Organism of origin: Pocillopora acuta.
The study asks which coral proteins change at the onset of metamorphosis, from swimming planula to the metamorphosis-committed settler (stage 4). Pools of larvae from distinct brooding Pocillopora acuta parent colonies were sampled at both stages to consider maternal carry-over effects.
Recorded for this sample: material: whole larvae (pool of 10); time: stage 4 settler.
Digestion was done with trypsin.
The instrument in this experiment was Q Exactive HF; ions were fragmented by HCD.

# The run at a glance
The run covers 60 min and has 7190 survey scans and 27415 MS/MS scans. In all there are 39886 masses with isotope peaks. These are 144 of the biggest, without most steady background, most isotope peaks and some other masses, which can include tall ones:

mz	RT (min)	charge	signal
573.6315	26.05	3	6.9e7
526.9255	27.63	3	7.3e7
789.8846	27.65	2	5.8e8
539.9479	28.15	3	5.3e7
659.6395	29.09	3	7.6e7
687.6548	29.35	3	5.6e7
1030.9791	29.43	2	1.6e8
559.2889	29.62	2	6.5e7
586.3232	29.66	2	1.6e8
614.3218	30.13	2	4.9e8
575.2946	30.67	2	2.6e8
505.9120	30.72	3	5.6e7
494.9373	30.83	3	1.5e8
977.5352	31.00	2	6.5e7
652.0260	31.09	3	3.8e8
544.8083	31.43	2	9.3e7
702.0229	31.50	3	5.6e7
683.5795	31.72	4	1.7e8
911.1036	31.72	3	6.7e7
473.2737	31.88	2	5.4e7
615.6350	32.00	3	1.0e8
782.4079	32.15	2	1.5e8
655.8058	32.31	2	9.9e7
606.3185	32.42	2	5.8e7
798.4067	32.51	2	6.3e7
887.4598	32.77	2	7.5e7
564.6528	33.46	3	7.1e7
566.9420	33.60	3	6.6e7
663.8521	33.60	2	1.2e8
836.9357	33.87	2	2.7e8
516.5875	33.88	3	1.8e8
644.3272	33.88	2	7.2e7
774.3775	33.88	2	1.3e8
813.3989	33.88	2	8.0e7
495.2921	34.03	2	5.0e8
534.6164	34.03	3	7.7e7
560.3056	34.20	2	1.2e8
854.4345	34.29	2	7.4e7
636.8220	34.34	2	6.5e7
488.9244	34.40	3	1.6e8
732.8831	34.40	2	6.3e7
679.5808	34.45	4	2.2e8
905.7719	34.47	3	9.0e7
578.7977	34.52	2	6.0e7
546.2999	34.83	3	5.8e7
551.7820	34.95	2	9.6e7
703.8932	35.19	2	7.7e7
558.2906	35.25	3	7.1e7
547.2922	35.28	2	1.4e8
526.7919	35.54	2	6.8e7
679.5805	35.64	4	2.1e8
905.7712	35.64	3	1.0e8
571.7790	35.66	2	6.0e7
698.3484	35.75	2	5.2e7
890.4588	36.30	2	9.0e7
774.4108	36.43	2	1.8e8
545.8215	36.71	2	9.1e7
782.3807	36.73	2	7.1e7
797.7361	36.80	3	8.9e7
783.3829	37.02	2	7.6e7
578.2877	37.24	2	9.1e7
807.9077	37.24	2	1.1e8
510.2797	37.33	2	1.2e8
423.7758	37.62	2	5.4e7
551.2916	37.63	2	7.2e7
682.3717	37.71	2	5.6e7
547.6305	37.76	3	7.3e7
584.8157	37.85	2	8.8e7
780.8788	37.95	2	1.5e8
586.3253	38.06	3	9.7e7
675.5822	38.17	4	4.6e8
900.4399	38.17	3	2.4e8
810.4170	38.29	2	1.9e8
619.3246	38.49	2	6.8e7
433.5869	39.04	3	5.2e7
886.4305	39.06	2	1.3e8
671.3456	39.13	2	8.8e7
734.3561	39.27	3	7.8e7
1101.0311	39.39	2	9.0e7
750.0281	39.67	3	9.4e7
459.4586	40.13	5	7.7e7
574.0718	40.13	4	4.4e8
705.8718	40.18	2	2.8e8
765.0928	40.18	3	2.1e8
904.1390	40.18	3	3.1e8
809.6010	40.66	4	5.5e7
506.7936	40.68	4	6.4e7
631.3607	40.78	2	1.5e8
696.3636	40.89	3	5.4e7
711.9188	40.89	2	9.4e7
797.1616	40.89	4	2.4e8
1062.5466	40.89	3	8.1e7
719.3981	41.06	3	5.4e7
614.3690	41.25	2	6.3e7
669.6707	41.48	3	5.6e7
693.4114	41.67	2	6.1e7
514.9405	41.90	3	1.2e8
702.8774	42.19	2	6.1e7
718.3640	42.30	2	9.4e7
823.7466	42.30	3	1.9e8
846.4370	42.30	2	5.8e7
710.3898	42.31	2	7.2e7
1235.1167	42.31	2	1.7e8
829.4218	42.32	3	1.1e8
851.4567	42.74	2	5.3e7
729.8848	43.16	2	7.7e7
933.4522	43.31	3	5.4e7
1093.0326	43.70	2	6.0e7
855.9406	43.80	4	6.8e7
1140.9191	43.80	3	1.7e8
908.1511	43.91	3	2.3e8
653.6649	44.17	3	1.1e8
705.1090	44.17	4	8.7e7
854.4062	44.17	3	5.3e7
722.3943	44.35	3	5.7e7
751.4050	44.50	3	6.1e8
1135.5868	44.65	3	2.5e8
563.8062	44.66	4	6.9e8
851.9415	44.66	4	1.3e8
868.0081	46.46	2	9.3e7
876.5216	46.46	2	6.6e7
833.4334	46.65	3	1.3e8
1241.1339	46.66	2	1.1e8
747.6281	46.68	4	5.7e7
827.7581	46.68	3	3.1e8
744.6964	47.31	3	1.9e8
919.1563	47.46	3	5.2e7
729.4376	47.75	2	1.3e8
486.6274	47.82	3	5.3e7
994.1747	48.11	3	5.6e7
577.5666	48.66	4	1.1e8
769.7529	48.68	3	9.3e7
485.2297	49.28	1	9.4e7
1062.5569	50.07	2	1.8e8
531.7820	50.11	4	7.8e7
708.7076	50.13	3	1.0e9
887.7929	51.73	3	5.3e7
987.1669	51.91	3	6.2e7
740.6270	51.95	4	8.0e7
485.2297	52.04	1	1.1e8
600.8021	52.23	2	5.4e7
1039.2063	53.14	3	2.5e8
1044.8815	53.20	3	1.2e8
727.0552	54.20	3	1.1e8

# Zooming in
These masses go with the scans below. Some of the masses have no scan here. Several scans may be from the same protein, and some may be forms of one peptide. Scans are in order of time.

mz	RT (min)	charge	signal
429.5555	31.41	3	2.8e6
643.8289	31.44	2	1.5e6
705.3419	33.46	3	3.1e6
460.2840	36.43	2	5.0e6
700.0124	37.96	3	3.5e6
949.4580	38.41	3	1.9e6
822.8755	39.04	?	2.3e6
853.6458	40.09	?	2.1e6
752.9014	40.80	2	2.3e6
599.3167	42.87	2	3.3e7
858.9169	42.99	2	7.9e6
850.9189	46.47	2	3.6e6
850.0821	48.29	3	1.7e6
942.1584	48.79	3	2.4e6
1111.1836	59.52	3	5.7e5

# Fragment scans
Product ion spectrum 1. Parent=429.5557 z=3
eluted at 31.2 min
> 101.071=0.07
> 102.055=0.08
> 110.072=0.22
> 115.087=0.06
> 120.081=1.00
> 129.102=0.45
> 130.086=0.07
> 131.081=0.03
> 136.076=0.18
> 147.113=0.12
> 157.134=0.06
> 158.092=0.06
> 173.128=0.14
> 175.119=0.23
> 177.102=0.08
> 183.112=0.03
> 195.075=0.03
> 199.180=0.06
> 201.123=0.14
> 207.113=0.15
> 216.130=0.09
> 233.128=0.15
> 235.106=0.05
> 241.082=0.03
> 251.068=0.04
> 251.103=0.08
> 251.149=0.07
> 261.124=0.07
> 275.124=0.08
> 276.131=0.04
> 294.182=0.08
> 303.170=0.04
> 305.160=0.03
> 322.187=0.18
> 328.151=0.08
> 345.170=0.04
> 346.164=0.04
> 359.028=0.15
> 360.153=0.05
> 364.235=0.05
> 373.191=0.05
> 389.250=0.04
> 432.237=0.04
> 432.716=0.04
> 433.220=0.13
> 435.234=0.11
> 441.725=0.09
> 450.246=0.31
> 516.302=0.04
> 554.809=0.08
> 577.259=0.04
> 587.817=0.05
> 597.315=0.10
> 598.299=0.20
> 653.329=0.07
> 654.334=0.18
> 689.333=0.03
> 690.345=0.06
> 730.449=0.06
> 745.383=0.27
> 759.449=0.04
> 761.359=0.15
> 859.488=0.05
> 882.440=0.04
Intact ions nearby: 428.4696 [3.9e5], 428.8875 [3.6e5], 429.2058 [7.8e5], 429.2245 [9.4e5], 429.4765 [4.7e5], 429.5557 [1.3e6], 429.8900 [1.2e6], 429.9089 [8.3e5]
Ions assigned: {"y1": 175.119, "y2": 322.187, "y3": 450.246, "y4": 597.315, "y5": 654.334, "b6": 690.345, "y1-NH3": 158.092, "y2-NH3": 305.160, "y3-H2O": 432.237, "y3-NH3": 433.220, "Q immonium": 101.071, "E immonium": 102.055, "F immonium": 120.081}
Putative peptide: IKEDFGFQFR
Certainty: 98%
From: NAD-dependent epimerase/dehydratase domain-containing protein (pdam_00013474, A0A3M6TET0, Pocillopora damicornis)

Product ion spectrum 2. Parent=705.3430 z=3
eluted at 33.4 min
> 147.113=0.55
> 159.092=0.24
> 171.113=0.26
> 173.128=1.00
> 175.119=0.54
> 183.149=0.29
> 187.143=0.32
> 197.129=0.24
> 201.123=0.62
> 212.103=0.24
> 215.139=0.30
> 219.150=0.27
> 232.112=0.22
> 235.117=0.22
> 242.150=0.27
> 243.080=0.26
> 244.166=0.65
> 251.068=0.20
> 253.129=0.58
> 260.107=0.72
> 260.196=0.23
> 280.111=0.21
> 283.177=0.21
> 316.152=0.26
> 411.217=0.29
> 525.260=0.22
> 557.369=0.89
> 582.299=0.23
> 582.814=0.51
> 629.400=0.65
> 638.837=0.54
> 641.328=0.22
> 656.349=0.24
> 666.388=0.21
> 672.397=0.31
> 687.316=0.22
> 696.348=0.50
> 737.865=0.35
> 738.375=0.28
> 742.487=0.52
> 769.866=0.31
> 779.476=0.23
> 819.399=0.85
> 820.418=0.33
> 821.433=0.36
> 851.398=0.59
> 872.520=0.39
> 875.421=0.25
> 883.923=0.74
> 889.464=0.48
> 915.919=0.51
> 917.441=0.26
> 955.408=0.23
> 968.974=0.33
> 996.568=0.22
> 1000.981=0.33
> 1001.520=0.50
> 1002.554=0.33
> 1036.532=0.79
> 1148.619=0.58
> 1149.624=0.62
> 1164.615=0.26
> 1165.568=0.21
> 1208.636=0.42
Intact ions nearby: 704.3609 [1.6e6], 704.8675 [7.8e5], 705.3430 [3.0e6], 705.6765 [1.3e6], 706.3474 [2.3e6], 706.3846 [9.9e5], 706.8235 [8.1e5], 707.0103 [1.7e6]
Ions assigned: {"y1": 175.119, "y6": 821.433, "y6(2+)": 411.217, "y9(2+)": 582.299, "y10(2+)": 638.837, "y11(2+)": 696.348, "y12(2+)": 769.866, "y13(2+)": 851.398, "y14(2+)": 915.919, "y16(2+)": 1000.981, "b2": 171.113, "y12-CH4SO(2+)": 737.865, "y13-CH4SO(2+)": 819.399, "y14-CH4SO(2+)": 883.923, "y16-CH4SO(2+)": 968.974}
Putative peptide: LGIEYM(+15.99)DINLDTYPERR
Certainty: 99%
From: DEP domain-containing protein (pdam_00020219, A0A3M6UHV9, Pocillopora damicornis)

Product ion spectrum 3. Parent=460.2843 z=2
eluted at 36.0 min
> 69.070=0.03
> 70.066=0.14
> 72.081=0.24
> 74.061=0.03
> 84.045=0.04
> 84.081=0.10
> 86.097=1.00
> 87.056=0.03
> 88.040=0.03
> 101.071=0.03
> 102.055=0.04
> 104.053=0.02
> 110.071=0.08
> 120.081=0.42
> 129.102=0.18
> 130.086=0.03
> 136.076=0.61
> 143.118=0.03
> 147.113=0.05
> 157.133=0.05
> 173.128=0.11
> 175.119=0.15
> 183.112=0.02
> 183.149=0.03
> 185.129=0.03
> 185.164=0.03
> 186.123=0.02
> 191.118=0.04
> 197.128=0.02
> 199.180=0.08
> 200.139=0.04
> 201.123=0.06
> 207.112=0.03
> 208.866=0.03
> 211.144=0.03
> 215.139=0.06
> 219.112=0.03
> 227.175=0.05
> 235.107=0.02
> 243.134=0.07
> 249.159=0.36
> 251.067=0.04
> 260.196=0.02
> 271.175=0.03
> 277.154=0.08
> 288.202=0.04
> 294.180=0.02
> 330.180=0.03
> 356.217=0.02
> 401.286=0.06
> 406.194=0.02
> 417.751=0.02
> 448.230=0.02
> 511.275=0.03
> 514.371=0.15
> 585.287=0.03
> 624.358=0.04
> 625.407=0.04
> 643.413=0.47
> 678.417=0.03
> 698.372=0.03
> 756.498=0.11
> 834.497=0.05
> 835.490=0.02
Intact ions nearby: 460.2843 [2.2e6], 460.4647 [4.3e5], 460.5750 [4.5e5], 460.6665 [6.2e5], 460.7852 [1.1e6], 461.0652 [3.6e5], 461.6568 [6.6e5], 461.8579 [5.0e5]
Ions assigned: {"y1": 175.119, "y2": 288.202, "y3": 401.286, "y4": 514.371, "y5": 643.413, "y6": 756.498, "b2": 277.154, "b3": 406.194, "y2-NH3": 271.175, "y5-H2O": 625.407, "a2": 249.159, "internal II-CO": 199.180, "internal LE-CO": 215.139, "internal II": 227.175, "internal LE": 243.134, "internal LEI": 356.217, "E-H2O immonium": 84.045, "L/I immonium": 86.097, "E immonium": 102.055, "Y immonium": 136.076}
Putative peptide: YLEIILR
Certainty: 50%
Other candidates: YIELLLR, 50%
From: beta-N-acetylhexosaminidase (pdam_00001419, A0A3M6V3Q9, Pocillopora damicornis)

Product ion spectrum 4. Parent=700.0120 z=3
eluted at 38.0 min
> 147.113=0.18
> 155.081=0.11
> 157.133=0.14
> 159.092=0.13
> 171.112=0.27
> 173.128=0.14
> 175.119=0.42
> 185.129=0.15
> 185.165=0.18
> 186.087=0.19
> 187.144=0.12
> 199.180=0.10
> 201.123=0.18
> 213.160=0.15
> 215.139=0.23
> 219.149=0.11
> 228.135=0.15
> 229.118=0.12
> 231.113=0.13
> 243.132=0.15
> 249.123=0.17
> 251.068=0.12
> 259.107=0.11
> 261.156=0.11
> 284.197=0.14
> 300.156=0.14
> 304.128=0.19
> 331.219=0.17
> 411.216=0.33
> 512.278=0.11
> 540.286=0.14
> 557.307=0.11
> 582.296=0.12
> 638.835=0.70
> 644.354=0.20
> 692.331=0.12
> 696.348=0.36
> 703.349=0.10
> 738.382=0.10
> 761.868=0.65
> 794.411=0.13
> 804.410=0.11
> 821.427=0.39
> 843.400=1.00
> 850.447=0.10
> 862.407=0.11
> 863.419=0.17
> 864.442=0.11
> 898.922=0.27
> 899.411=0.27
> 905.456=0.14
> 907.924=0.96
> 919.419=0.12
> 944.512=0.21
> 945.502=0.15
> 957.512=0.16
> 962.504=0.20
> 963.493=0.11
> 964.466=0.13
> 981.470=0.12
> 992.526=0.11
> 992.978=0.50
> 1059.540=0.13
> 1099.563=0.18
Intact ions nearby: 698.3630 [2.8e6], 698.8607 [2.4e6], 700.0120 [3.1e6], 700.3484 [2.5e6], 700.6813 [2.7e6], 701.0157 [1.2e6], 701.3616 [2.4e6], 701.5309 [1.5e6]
Compared with scan 2, this peptide measures about 15.99 Da lighter. Recurring here: that scan's b2, y1, y6, y6(2+), y9(2+), y10(2+) and y11(2+). Moved by the same mass, divided by the ion's charge: scan 2's y12(2+) to 761.868, y13(2+) to 843.400, y14(2+) to 907.924, y16(2+) to 992.978.
Ions assigned: {"y1": 175.119, "y2": 331.219, "y6": 821.427, "y6(2+)": 411.216, "y9(2+)": 582.296, "y10(2+)": 638.835, "y11(2+)": 696.348, "y12(2+)": 761.868, "y13(2+)": 843.400, "y14(2+)": 907.924, "y15(2+)": 964.466, "y16(2+)": 992.978, "b2": 171.112, "b3": 284.197, "y4-NH3": 540.286, "y5-NH3": 703.349, "y7-NH3": 919.419, "y14-H2O(2+)": 898.922, "y14-NH3(2+)": 899.411, "internal DI-CO": 201.123, "internal IE-CO": 215.139, "internal IN": 228.135, "internal DI": 229.118, "internal IE": 243.132, "internal GIE": 300.156}
Putative peptide: LGIEYMDINLDTYPERR
Certainty: 99%
From: DEP domain-containing protein (pdam_00020219, A0A3M6UHV9, Pocillopora damicornis)

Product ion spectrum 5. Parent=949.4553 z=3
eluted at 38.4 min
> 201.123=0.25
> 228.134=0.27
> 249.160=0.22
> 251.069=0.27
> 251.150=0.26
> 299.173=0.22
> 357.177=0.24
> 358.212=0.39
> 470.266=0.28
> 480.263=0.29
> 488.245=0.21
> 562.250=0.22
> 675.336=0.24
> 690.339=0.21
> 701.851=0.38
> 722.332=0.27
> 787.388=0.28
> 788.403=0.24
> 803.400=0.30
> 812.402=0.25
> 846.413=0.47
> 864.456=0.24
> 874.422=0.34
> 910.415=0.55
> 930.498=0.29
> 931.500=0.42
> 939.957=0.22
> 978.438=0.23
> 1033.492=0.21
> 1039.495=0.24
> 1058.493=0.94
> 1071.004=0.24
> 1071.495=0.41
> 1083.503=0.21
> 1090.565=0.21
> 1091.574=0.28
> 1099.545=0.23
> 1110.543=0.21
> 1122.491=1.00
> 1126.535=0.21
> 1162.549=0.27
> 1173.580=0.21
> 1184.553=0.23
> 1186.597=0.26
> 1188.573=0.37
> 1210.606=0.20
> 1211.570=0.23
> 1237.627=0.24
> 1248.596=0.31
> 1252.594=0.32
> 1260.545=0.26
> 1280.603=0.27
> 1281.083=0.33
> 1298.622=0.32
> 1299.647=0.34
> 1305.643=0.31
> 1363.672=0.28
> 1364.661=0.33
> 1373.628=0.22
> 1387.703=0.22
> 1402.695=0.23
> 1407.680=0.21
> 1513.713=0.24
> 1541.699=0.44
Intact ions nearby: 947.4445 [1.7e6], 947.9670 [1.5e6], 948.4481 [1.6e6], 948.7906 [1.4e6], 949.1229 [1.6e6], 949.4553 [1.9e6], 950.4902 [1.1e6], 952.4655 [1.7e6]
Ions assigned: {"y7": 910.415, "y9": 1122.491, "y11": 1363.672, "y16(2+)": 978.438, "y17(2+)": 1071.495, "y22(2+)": 1281.083, "y7-CH4SO": 846.413, "y9-CH4SO": 1058.493, "y10-CH4SO": 1186.597, "y17-CH4SO(2+)": 1039.495}
Putative peptide: AIVGAGSFWN(+0.98)YQADLKPDSPEFQM(+15.99)R as its M+2 isotope
Certainty: 35%
Other candidates: AIVGAGSFWNYQADLKPDSPEFQM(+15.99)R as its M+3 isotope, 20%; AIVGAGSFWNYQ(+0.98)ADLKPDSPEFQM(+15.99)R as its M+2 isotope, 10%; other, 35%
From: beta-N-acetylhexosaminidase (pdam_00001419, A0A3M6V3Q9, Pocillopora damicornis), if the peptide is right

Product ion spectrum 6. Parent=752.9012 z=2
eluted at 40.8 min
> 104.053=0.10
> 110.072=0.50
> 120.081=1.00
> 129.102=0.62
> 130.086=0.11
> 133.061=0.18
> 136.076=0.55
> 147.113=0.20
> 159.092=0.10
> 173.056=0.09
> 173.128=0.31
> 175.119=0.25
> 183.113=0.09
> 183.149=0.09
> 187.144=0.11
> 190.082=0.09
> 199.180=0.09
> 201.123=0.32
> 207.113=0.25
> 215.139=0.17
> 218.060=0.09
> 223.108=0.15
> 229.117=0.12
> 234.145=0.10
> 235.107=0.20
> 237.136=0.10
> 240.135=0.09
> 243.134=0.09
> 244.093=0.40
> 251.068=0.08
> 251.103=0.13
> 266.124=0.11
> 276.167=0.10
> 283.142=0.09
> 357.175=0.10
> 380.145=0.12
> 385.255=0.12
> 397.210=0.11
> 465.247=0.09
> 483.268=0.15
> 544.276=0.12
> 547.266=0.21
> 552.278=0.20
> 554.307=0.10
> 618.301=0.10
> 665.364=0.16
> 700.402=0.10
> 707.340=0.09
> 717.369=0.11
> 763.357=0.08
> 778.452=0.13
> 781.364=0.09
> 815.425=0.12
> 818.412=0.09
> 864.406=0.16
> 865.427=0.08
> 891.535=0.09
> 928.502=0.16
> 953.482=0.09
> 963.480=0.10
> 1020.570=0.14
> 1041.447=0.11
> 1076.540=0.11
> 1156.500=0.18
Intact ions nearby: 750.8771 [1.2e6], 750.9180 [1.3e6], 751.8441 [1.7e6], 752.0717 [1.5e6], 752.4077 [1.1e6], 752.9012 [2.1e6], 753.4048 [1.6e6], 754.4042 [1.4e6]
Ions assigned: {"y1": 147.113, "y4": 465.247, "y5": 552.278, "y6": 665.364, "y7": 778.452, "y8": 891.535, "y9": 1020.570, "b2": 244.093, "b3": 357.175, "y1-H2O": 129.102, "y1-NH3": 130.086, "F immonium": 120.081}
Putative peptide: DQLQELLISGNFK
Certainty: 99%
From: DEP domain-containing protein (pdam_00020219, A0A3M6UHV9, Pocillopora damicornis)

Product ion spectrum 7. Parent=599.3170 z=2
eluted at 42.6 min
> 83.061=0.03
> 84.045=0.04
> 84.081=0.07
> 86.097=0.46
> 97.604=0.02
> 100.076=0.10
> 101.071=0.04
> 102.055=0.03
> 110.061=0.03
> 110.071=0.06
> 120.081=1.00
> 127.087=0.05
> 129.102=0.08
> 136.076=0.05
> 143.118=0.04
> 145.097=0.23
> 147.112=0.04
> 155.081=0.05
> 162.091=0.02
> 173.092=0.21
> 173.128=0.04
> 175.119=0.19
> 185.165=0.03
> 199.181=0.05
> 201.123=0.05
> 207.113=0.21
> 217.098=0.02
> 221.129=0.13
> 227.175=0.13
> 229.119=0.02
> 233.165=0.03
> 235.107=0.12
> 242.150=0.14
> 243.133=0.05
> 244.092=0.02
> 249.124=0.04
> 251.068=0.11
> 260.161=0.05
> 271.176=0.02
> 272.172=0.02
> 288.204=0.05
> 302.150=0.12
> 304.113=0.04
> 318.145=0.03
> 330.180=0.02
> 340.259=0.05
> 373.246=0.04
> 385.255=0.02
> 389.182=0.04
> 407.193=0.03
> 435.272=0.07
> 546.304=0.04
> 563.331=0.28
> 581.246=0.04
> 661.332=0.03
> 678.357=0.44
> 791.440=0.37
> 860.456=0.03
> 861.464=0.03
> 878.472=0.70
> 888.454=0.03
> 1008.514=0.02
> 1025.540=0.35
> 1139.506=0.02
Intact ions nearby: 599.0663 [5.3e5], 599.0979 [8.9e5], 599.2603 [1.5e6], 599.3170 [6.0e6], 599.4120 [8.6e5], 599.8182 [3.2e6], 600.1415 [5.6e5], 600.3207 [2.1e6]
Ions assigned: {"y1": 175.119, "y2": 288.204, "y3": 435.272, "y4": 563.331, "y5": 678.357, "y6": 791.440, "y7": 878.472, "y8": 1025.540, "b2": 173.092, "b4": 407.193, "y2-NH3": 271.176, "y4-NH3": 546.304, "y5-NH3": 661.332, "y7-H2O": 860.456, "y8-NH3": 1008.514, "b2-H2O": 155.081, "b3-H2O": 302.150, "b4-H2O": 389.182, "a2": 145.097, "internal SL-CO": 173.128, "internal SL": 201.123, "internal FS-CO": 207.113, "internal FS-H2O": 217.098, "internal TF-CO": 221.129, "internal LD": 229.119, "internal FS": 235.107, "internal DQ": 244.092, "internal TF": 249.124, "Q-NH3 immonium": 84.045, "L/I immonium": 86.097, "Q immonium": 101.071, "F immonium": 120.081, "y7-H2O isotope": 861.464}
Putative peptide: ATFSLDQFLR
Certainty: 99%
From: Calpain catalytic domain-containing protein (pdam_00019720, A0A3M6TZA6, Pocillopora damicornis)

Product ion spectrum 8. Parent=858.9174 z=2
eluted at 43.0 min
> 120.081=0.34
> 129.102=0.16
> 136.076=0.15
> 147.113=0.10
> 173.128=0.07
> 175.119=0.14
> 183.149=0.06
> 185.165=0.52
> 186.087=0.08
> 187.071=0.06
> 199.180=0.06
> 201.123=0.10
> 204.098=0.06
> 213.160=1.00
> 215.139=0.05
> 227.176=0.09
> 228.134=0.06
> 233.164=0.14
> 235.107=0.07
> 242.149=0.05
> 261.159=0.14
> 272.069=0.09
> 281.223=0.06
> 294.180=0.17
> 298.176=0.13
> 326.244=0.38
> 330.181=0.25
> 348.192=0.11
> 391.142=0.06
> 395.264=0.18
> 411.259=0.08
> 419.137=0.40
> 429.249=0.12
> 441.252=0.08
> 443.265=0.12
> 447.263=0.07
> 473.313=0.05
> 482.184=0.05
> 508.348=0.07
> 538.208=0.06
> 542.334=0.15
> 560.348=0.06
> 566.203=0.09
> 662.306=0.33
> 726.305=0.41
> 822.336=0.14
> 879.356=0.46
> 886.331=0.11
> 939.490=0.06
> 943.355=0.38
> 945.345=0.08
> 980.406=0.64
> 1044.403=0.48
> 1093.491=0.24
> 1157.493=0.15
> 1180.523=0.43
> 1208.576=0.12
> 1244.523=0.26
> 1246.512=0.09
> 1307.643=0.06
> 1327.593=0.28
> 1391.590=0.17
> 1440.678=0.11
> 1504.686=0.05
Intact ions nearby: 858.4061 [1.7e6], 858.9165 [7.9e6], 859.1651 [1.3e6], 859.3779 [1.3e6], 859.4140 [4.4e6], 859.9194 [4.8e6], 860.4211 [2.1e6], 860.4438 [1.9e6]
Ions assigned: {"y1": 175.119, "y3": 482.184, "y5": 726.305, "y6": 886.331, "y7": 943.355, "y8": 1044.403, "y9": 1157.493, "y10": 1244.523, "y11": 1391.590, "y12": 1504.686, "b2": 213.160, "b3": 326.244, "b4": 473.313, "b5": 560.348, "y5-CH4SO": 662.306, "y6-CH4SO": 822.336, "y7-CH4SO": 879.356, "y8-CH4SO": 980.406, "y9-CH4SO": 1093.491, "y10-CH4SO": 1180.523, "y11-CH4SO": 1327.593, "y12-CH4SO": 1440.678, "b5-H2O": 542.334, "a2": 185.165, "internal SI-CO": 173.128, "internal II-CO": 199.180, "internal SI": 201.123, "internal IT": 215.139, "internal II": 227.176, "internal IF-CO": 233.164, "internal FS": 235.107, "internal IF": 261.159, "internal IFS-H2O": 330.181, "internal IFS": 348.192, "F immonium": 120.081}
Putative peptide: VIIFSITGC(+57.02)PFC(+57.02)M(+15.99)R
Certainty: 99%
From: DEP domain-containing protein (pdam_00020219, A0A3M6UHV9, Pocillopora damicornis)

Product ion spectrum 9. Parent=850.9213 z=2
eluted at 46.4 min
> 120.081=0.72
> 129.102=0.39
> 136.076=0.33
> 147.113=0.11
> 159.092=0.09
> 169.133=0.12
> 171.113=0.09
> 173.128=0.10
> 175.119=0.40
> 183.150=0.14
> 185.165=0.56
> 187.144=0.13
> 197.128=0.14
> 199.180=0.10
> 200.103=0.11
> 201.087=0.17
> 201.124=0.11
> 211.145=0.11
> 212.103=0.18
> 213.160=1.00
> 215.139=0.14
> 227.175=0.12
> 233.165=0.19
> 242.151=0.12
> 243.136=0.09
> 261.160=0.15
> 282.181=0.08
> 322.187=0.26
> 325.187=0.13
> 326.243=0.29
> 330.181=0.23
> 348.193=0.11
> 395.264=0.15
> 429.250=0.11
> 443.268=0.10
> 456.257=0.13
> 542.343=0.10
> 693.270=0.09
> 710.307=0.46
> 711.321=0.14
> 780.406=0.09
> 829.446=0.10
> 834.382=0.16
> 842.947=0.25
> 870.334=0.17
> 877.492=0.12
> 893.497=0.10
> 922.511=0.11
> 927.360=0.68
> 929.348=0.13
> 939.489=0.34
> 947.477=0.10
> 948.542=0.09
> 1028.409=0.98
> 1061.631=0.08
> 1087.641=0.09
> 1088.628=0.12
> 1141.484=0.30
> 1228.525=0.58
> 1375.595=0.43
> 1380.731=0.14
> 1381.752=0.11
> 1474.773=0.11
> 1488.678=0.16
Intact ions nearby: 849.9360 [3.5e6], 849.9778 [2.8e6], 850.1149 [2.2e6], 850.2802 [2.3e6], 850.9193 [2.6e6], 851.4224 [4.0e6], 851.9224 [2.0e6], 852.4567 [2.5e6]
Against scan 8, this peptide measures about 15.99 Da lighter. Recurring here: that scan's b2, b3 and y1. Shifted by that mass: scan 8's y5 to 710.307, y6 to 870.334, y7 to 927.360, y8 to 1028.409, y9 to 1141.484.
Ions assigned: {"y1": 175.119, "y5": 710.307, "y6": 870.334, "y7": 927.360, "y8": 1028.409, "y9": 1141.484, "y10": 1228.525, "y11": 1375.595, "y12": 1488.678, "b2": 213.160, "b3": 326.243, "a2": 185.165, "internal SI-CO": 173.128, "internal IT-CO": 187.144, "internal IT-H2O": 197.128, "internal II-CO": 199.180, "internal SI": 201.124, "internal IT": 215.139, "internal II": 227.175, "internal IF-CO": 233.165, "internal IF": 261.160, "internal IFS-H2O": 330.181, "internal IFS": 348.193, "F immonium": 120.081}
Putative peptide: VIIFSITGC(+57.02)PFC(+57.02)MR
Certainty: 99%
From: DEP domain-containing protein (pdam_00020219, A0A3M6UHV9, Pocillopora damicornis)

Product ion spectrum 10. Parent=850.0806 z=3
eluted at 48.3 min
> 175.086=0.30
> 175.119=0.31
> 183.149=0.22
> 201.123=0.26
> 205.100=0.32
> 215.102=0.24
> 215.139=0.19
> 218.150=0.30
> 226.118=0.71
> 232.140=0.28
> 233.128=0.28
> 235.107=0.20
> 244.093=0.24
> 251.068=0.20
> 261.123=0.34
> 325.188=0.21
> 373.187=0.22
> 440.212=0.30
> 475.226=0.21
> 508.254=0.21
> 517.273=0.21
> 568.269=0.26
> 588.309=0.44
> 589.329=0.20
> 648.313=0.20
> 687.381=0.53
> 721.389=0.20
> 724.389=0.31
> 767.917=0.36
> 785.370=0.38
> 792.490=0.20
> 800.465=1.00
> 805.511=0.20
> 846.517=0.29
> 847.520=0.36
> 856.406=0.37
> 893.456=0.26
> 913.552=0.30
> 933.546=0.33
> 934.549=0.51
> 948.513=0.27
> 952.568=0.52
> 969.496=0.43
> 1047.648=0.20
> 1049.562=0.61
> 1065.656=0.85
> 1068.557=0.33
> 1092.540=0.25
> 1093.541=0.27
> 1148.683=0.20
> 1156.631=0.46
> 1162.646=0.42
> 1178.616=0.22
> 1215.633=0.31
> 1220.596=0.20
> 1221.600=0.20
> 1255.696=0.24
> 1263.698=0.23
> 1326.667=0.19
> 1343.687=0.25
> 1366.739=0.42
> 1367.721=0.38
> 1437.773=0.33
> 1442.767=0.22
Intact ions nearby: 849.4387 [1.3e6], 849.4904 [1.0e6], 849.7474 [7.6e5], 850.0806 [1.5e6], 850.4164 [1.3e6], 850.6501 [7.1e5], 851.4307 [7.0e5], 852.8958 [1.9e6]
Ions assigned: {"y5": 517.273, "y6": 648.313, "y7": 785.370, "y8": 856.406, "y9": 969.496, "y10": 1068.557, "y11": 1215.633, "y12": 1343.687, "y13": 1442.767, "y20(2+)": 1093.541, "b2": 215.102, "y12-NH3": 1326.667}
Putative peptide: VDFGSNNEELVQFVLAHMGQGQK as its M+1 isotope
Certainty: 95%
From: DEP domain-containing protein (pdam_00020219, A0A3M6UHV9, Pocillopora damicornis)

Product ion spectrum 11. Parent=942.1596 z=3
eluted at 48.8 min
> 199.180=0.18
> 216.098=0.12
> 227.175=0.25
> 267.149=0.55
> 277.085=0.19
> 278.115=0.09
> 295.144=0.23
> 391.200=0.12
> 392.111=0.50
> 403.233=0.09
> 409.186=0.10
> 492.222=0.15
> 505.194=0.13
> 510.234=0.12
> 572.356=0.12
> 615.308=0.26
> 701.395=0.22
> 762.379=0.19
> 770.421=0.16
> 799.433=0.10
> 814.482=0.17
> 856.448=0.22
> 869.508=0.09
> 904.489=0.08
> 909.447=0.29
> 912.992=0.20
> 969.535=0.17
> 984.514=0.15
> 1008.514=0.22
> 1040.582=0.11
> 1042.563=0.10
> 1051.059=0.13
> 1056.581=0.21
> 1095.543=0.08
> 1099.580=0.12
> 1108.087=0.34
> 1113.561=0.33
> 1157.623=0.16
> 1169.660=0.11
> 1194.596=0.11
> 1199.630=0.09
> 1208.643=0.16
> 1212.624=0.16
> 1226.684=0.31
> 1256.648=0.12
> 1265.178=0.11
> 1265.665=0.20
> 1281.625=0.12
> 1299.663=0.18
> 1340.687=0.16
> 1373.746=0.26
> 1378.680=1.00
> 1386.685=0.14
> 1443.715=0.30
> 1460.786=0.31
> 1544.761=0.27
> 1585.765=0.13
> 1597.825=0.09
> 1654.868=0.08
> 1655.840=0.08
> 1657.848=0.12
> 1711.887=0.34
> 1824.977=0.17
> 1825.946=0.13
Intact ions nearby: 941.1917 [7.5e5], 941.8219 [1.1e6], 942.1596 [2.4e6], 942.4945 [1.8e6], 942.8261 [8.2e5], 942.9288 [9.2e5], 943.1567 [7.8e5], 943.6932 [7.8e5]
Ions assigned: {"y5": 572.356, "y6": 701.395, "y7": 814.482, "y9": 1056.581, "y10": 1169.660, "y11": 1226.684, "y12": 1373.746, "y13": 1460.786, "y14": 1597.825, "y14(2+)": 799.433, "y15": 1654.868, "y16": 1711.887, "y16(2+)": 856.448, "y17": 1824.977, "y17(2+)": 912.992, "y18(2+)": 969.535, "y19(2+)": 1051.059, "y20(2+)": 1108.087, "y21(2+)": 1157.623, "y23(2+)": 1265.178, "b2": 295.144, "b3": 409.186, "b4": 510.234, "y17-NH3(2+)": 904.489, "y19-NH3(2+)": 1042.563, "y20-NH3(2+)": 1099.580, "y22-NH3(2+)": 1199.630, "y23-NH3(2+)": 1256.648, "b4-H2O": 492.222, "b9-NH3": 1095.543, "a2": 267.149, "internal II-CO": 199.180, "internal NT": 216.098, "internal II": 227.175, "internal NY": 278.115, "internal NYI": 391.200}
Putative peptide: FFNTVNYIIGGHSFGLNQIENGILR as its M+1 isotope
Certainty: 98%
From: DEP domain-containing protein (pdam_00020219, A0A3M6UHV9, Pocillopora damicornis)

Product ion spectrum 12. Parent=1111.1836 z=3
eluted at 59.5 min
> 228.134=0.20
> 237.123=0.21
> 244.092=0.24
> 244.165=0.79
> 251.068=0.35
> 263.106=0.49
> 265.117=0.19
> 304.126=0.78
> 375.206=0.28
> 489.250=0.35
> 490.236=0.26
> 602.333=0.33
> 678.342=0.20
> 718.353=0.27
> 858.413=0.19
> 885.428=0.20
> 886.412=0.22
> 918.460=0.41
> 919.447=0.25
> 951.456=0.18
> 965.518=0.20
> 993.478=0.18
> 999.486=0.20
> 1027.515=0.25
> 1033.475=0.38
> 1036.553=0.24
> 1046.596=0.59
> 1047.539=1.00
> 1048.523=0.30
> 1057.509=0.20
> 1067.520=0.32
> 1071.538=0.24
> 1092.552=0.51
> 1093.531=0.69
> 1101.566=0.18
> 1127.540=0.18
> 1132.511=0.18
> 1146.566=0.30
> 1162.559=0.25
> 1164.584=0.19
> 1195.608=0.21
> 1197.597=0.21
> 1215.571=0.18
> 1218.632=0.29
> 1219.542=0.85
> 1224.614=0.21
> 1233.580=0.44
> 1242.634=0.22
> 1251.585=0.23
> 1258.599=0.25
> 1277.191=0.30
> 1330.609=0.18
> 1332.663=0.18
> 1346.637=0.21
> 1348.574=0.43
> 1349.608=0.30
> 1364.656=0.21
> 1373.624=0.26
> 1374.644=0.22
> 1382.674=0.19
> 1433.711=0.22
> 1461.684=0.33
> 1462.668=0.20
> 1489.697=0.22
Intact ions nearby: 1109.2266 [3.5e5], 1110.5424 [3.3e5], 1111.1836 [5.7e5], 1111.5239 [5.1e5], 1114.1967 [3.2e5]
Ions assigned: {"y2": 244.165, "y3": 375.206, "y4": 489.250, "y5": 602.333, "y8": 918.460, "y9": 1033.475, "y11": 1219.542, "y12": 1348.574, "y13": 1461.684, "b2": 265.117, "b7": 678.342, "b12": 1251.585, "b13": 1364.656, "y25-H2O(2+)": 1374.644, "b5-H2O": 490.236, "b12-H2O": 1233.580, "b13-H2O": 1346.637, "a2": 237.123}
Putative peptide: TYTAAGIDEELSLAAESFLEGEDGC(+57.02)VLNMPK as its M+1 isotope
Certainty: 90%
From: DEP domain-containing protein (pdam_00020219, A0A3M6UHV9, Pocillopora damicornis)

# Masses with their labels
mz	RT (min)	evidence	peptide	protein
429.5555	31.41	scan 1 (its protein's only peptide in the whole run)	IKEDFGFQFR	NAD-dependent epimerase/dehydratase domain-containing protein (A0A3M6TET0) (rests on one peptide)
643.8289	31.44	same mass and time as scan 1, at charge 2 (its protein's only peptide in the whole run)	IKEDFGFQFR	NAD-dependent epimerase/dehydratase domain-containing protein (A0A3M6TET0) (rests on one peptide)
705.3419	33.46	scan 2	LGIEYM(+15.99)DINLDTYPERR	DEP domain-containing protein (A0A3M6UHV9)
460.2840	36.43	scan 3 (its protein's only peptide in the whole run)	YLEIILR (I or L uncertain)	beta-N-acetylhexosaminidase (A0A3M6V3Q9) (rests on one peptide)
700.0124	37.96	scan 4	LGIEYMDINLDTYPERR	DEP domain-containing protein (A0A3M6UHV9)
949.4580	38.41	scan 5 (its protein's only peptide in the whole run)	AIVGAGSFWN(+0.98)YQADLKPDSPEFQM(+15.99)R as its M+2 isotope (only a guess)	beta-N-acetylhexosaminidase (A0A3M6V3Q9), if the peptide is right (rests on one peptide)
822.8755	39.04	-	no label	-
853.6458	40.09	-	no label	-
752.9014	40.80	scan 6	DQLQELLISGNFK	DEP domain-containing protein (A0A3M6UHV9)
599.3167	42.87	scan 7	ATFSLDQFLR	Calpain catalytic domain-containing protein (A0A3M6TZA6)
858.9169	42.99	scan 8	VIIFSITGC(+57.02)PFC(+57.02)M(+15.99)R	DEP domain-containing protein (A0A3M6UHV9)
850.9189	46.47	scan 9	VIIFSITGC(+57.02)PFC(+57.02)MR	DEP domain-containing protein (A0A3M6UHV9)
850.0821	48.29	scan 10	VDFGSNNEELVQFVLAHMGQGQK as its M+1 isotope	DEP domain-containing protein (A0A3M6UHV9)
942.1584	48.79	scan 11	FFNTVNYIIGGHSFGLNQIENGILR as its M+1 isotope	DEP domain-containing protein (A0A3M6UHV9)
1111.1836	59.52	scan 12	TYTAAGIDEELSLAAESFLEGEDGC(+57.02)VLNMPK as its M+1 isotope	DEP domain-containing protein (A0A3M6UHV9)

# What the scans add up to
- Scans 2, 4, 6, 8, 9, 10, 11 and 12: 6 peptides of DEP domain-containing protein (pdam_00020219, A0A3M6UHV9, Pocillopora damicornis). These scans cover residues 16-29, 37-53, 328-352, 399-429, 443-465 and 467-479 of its 493 residues.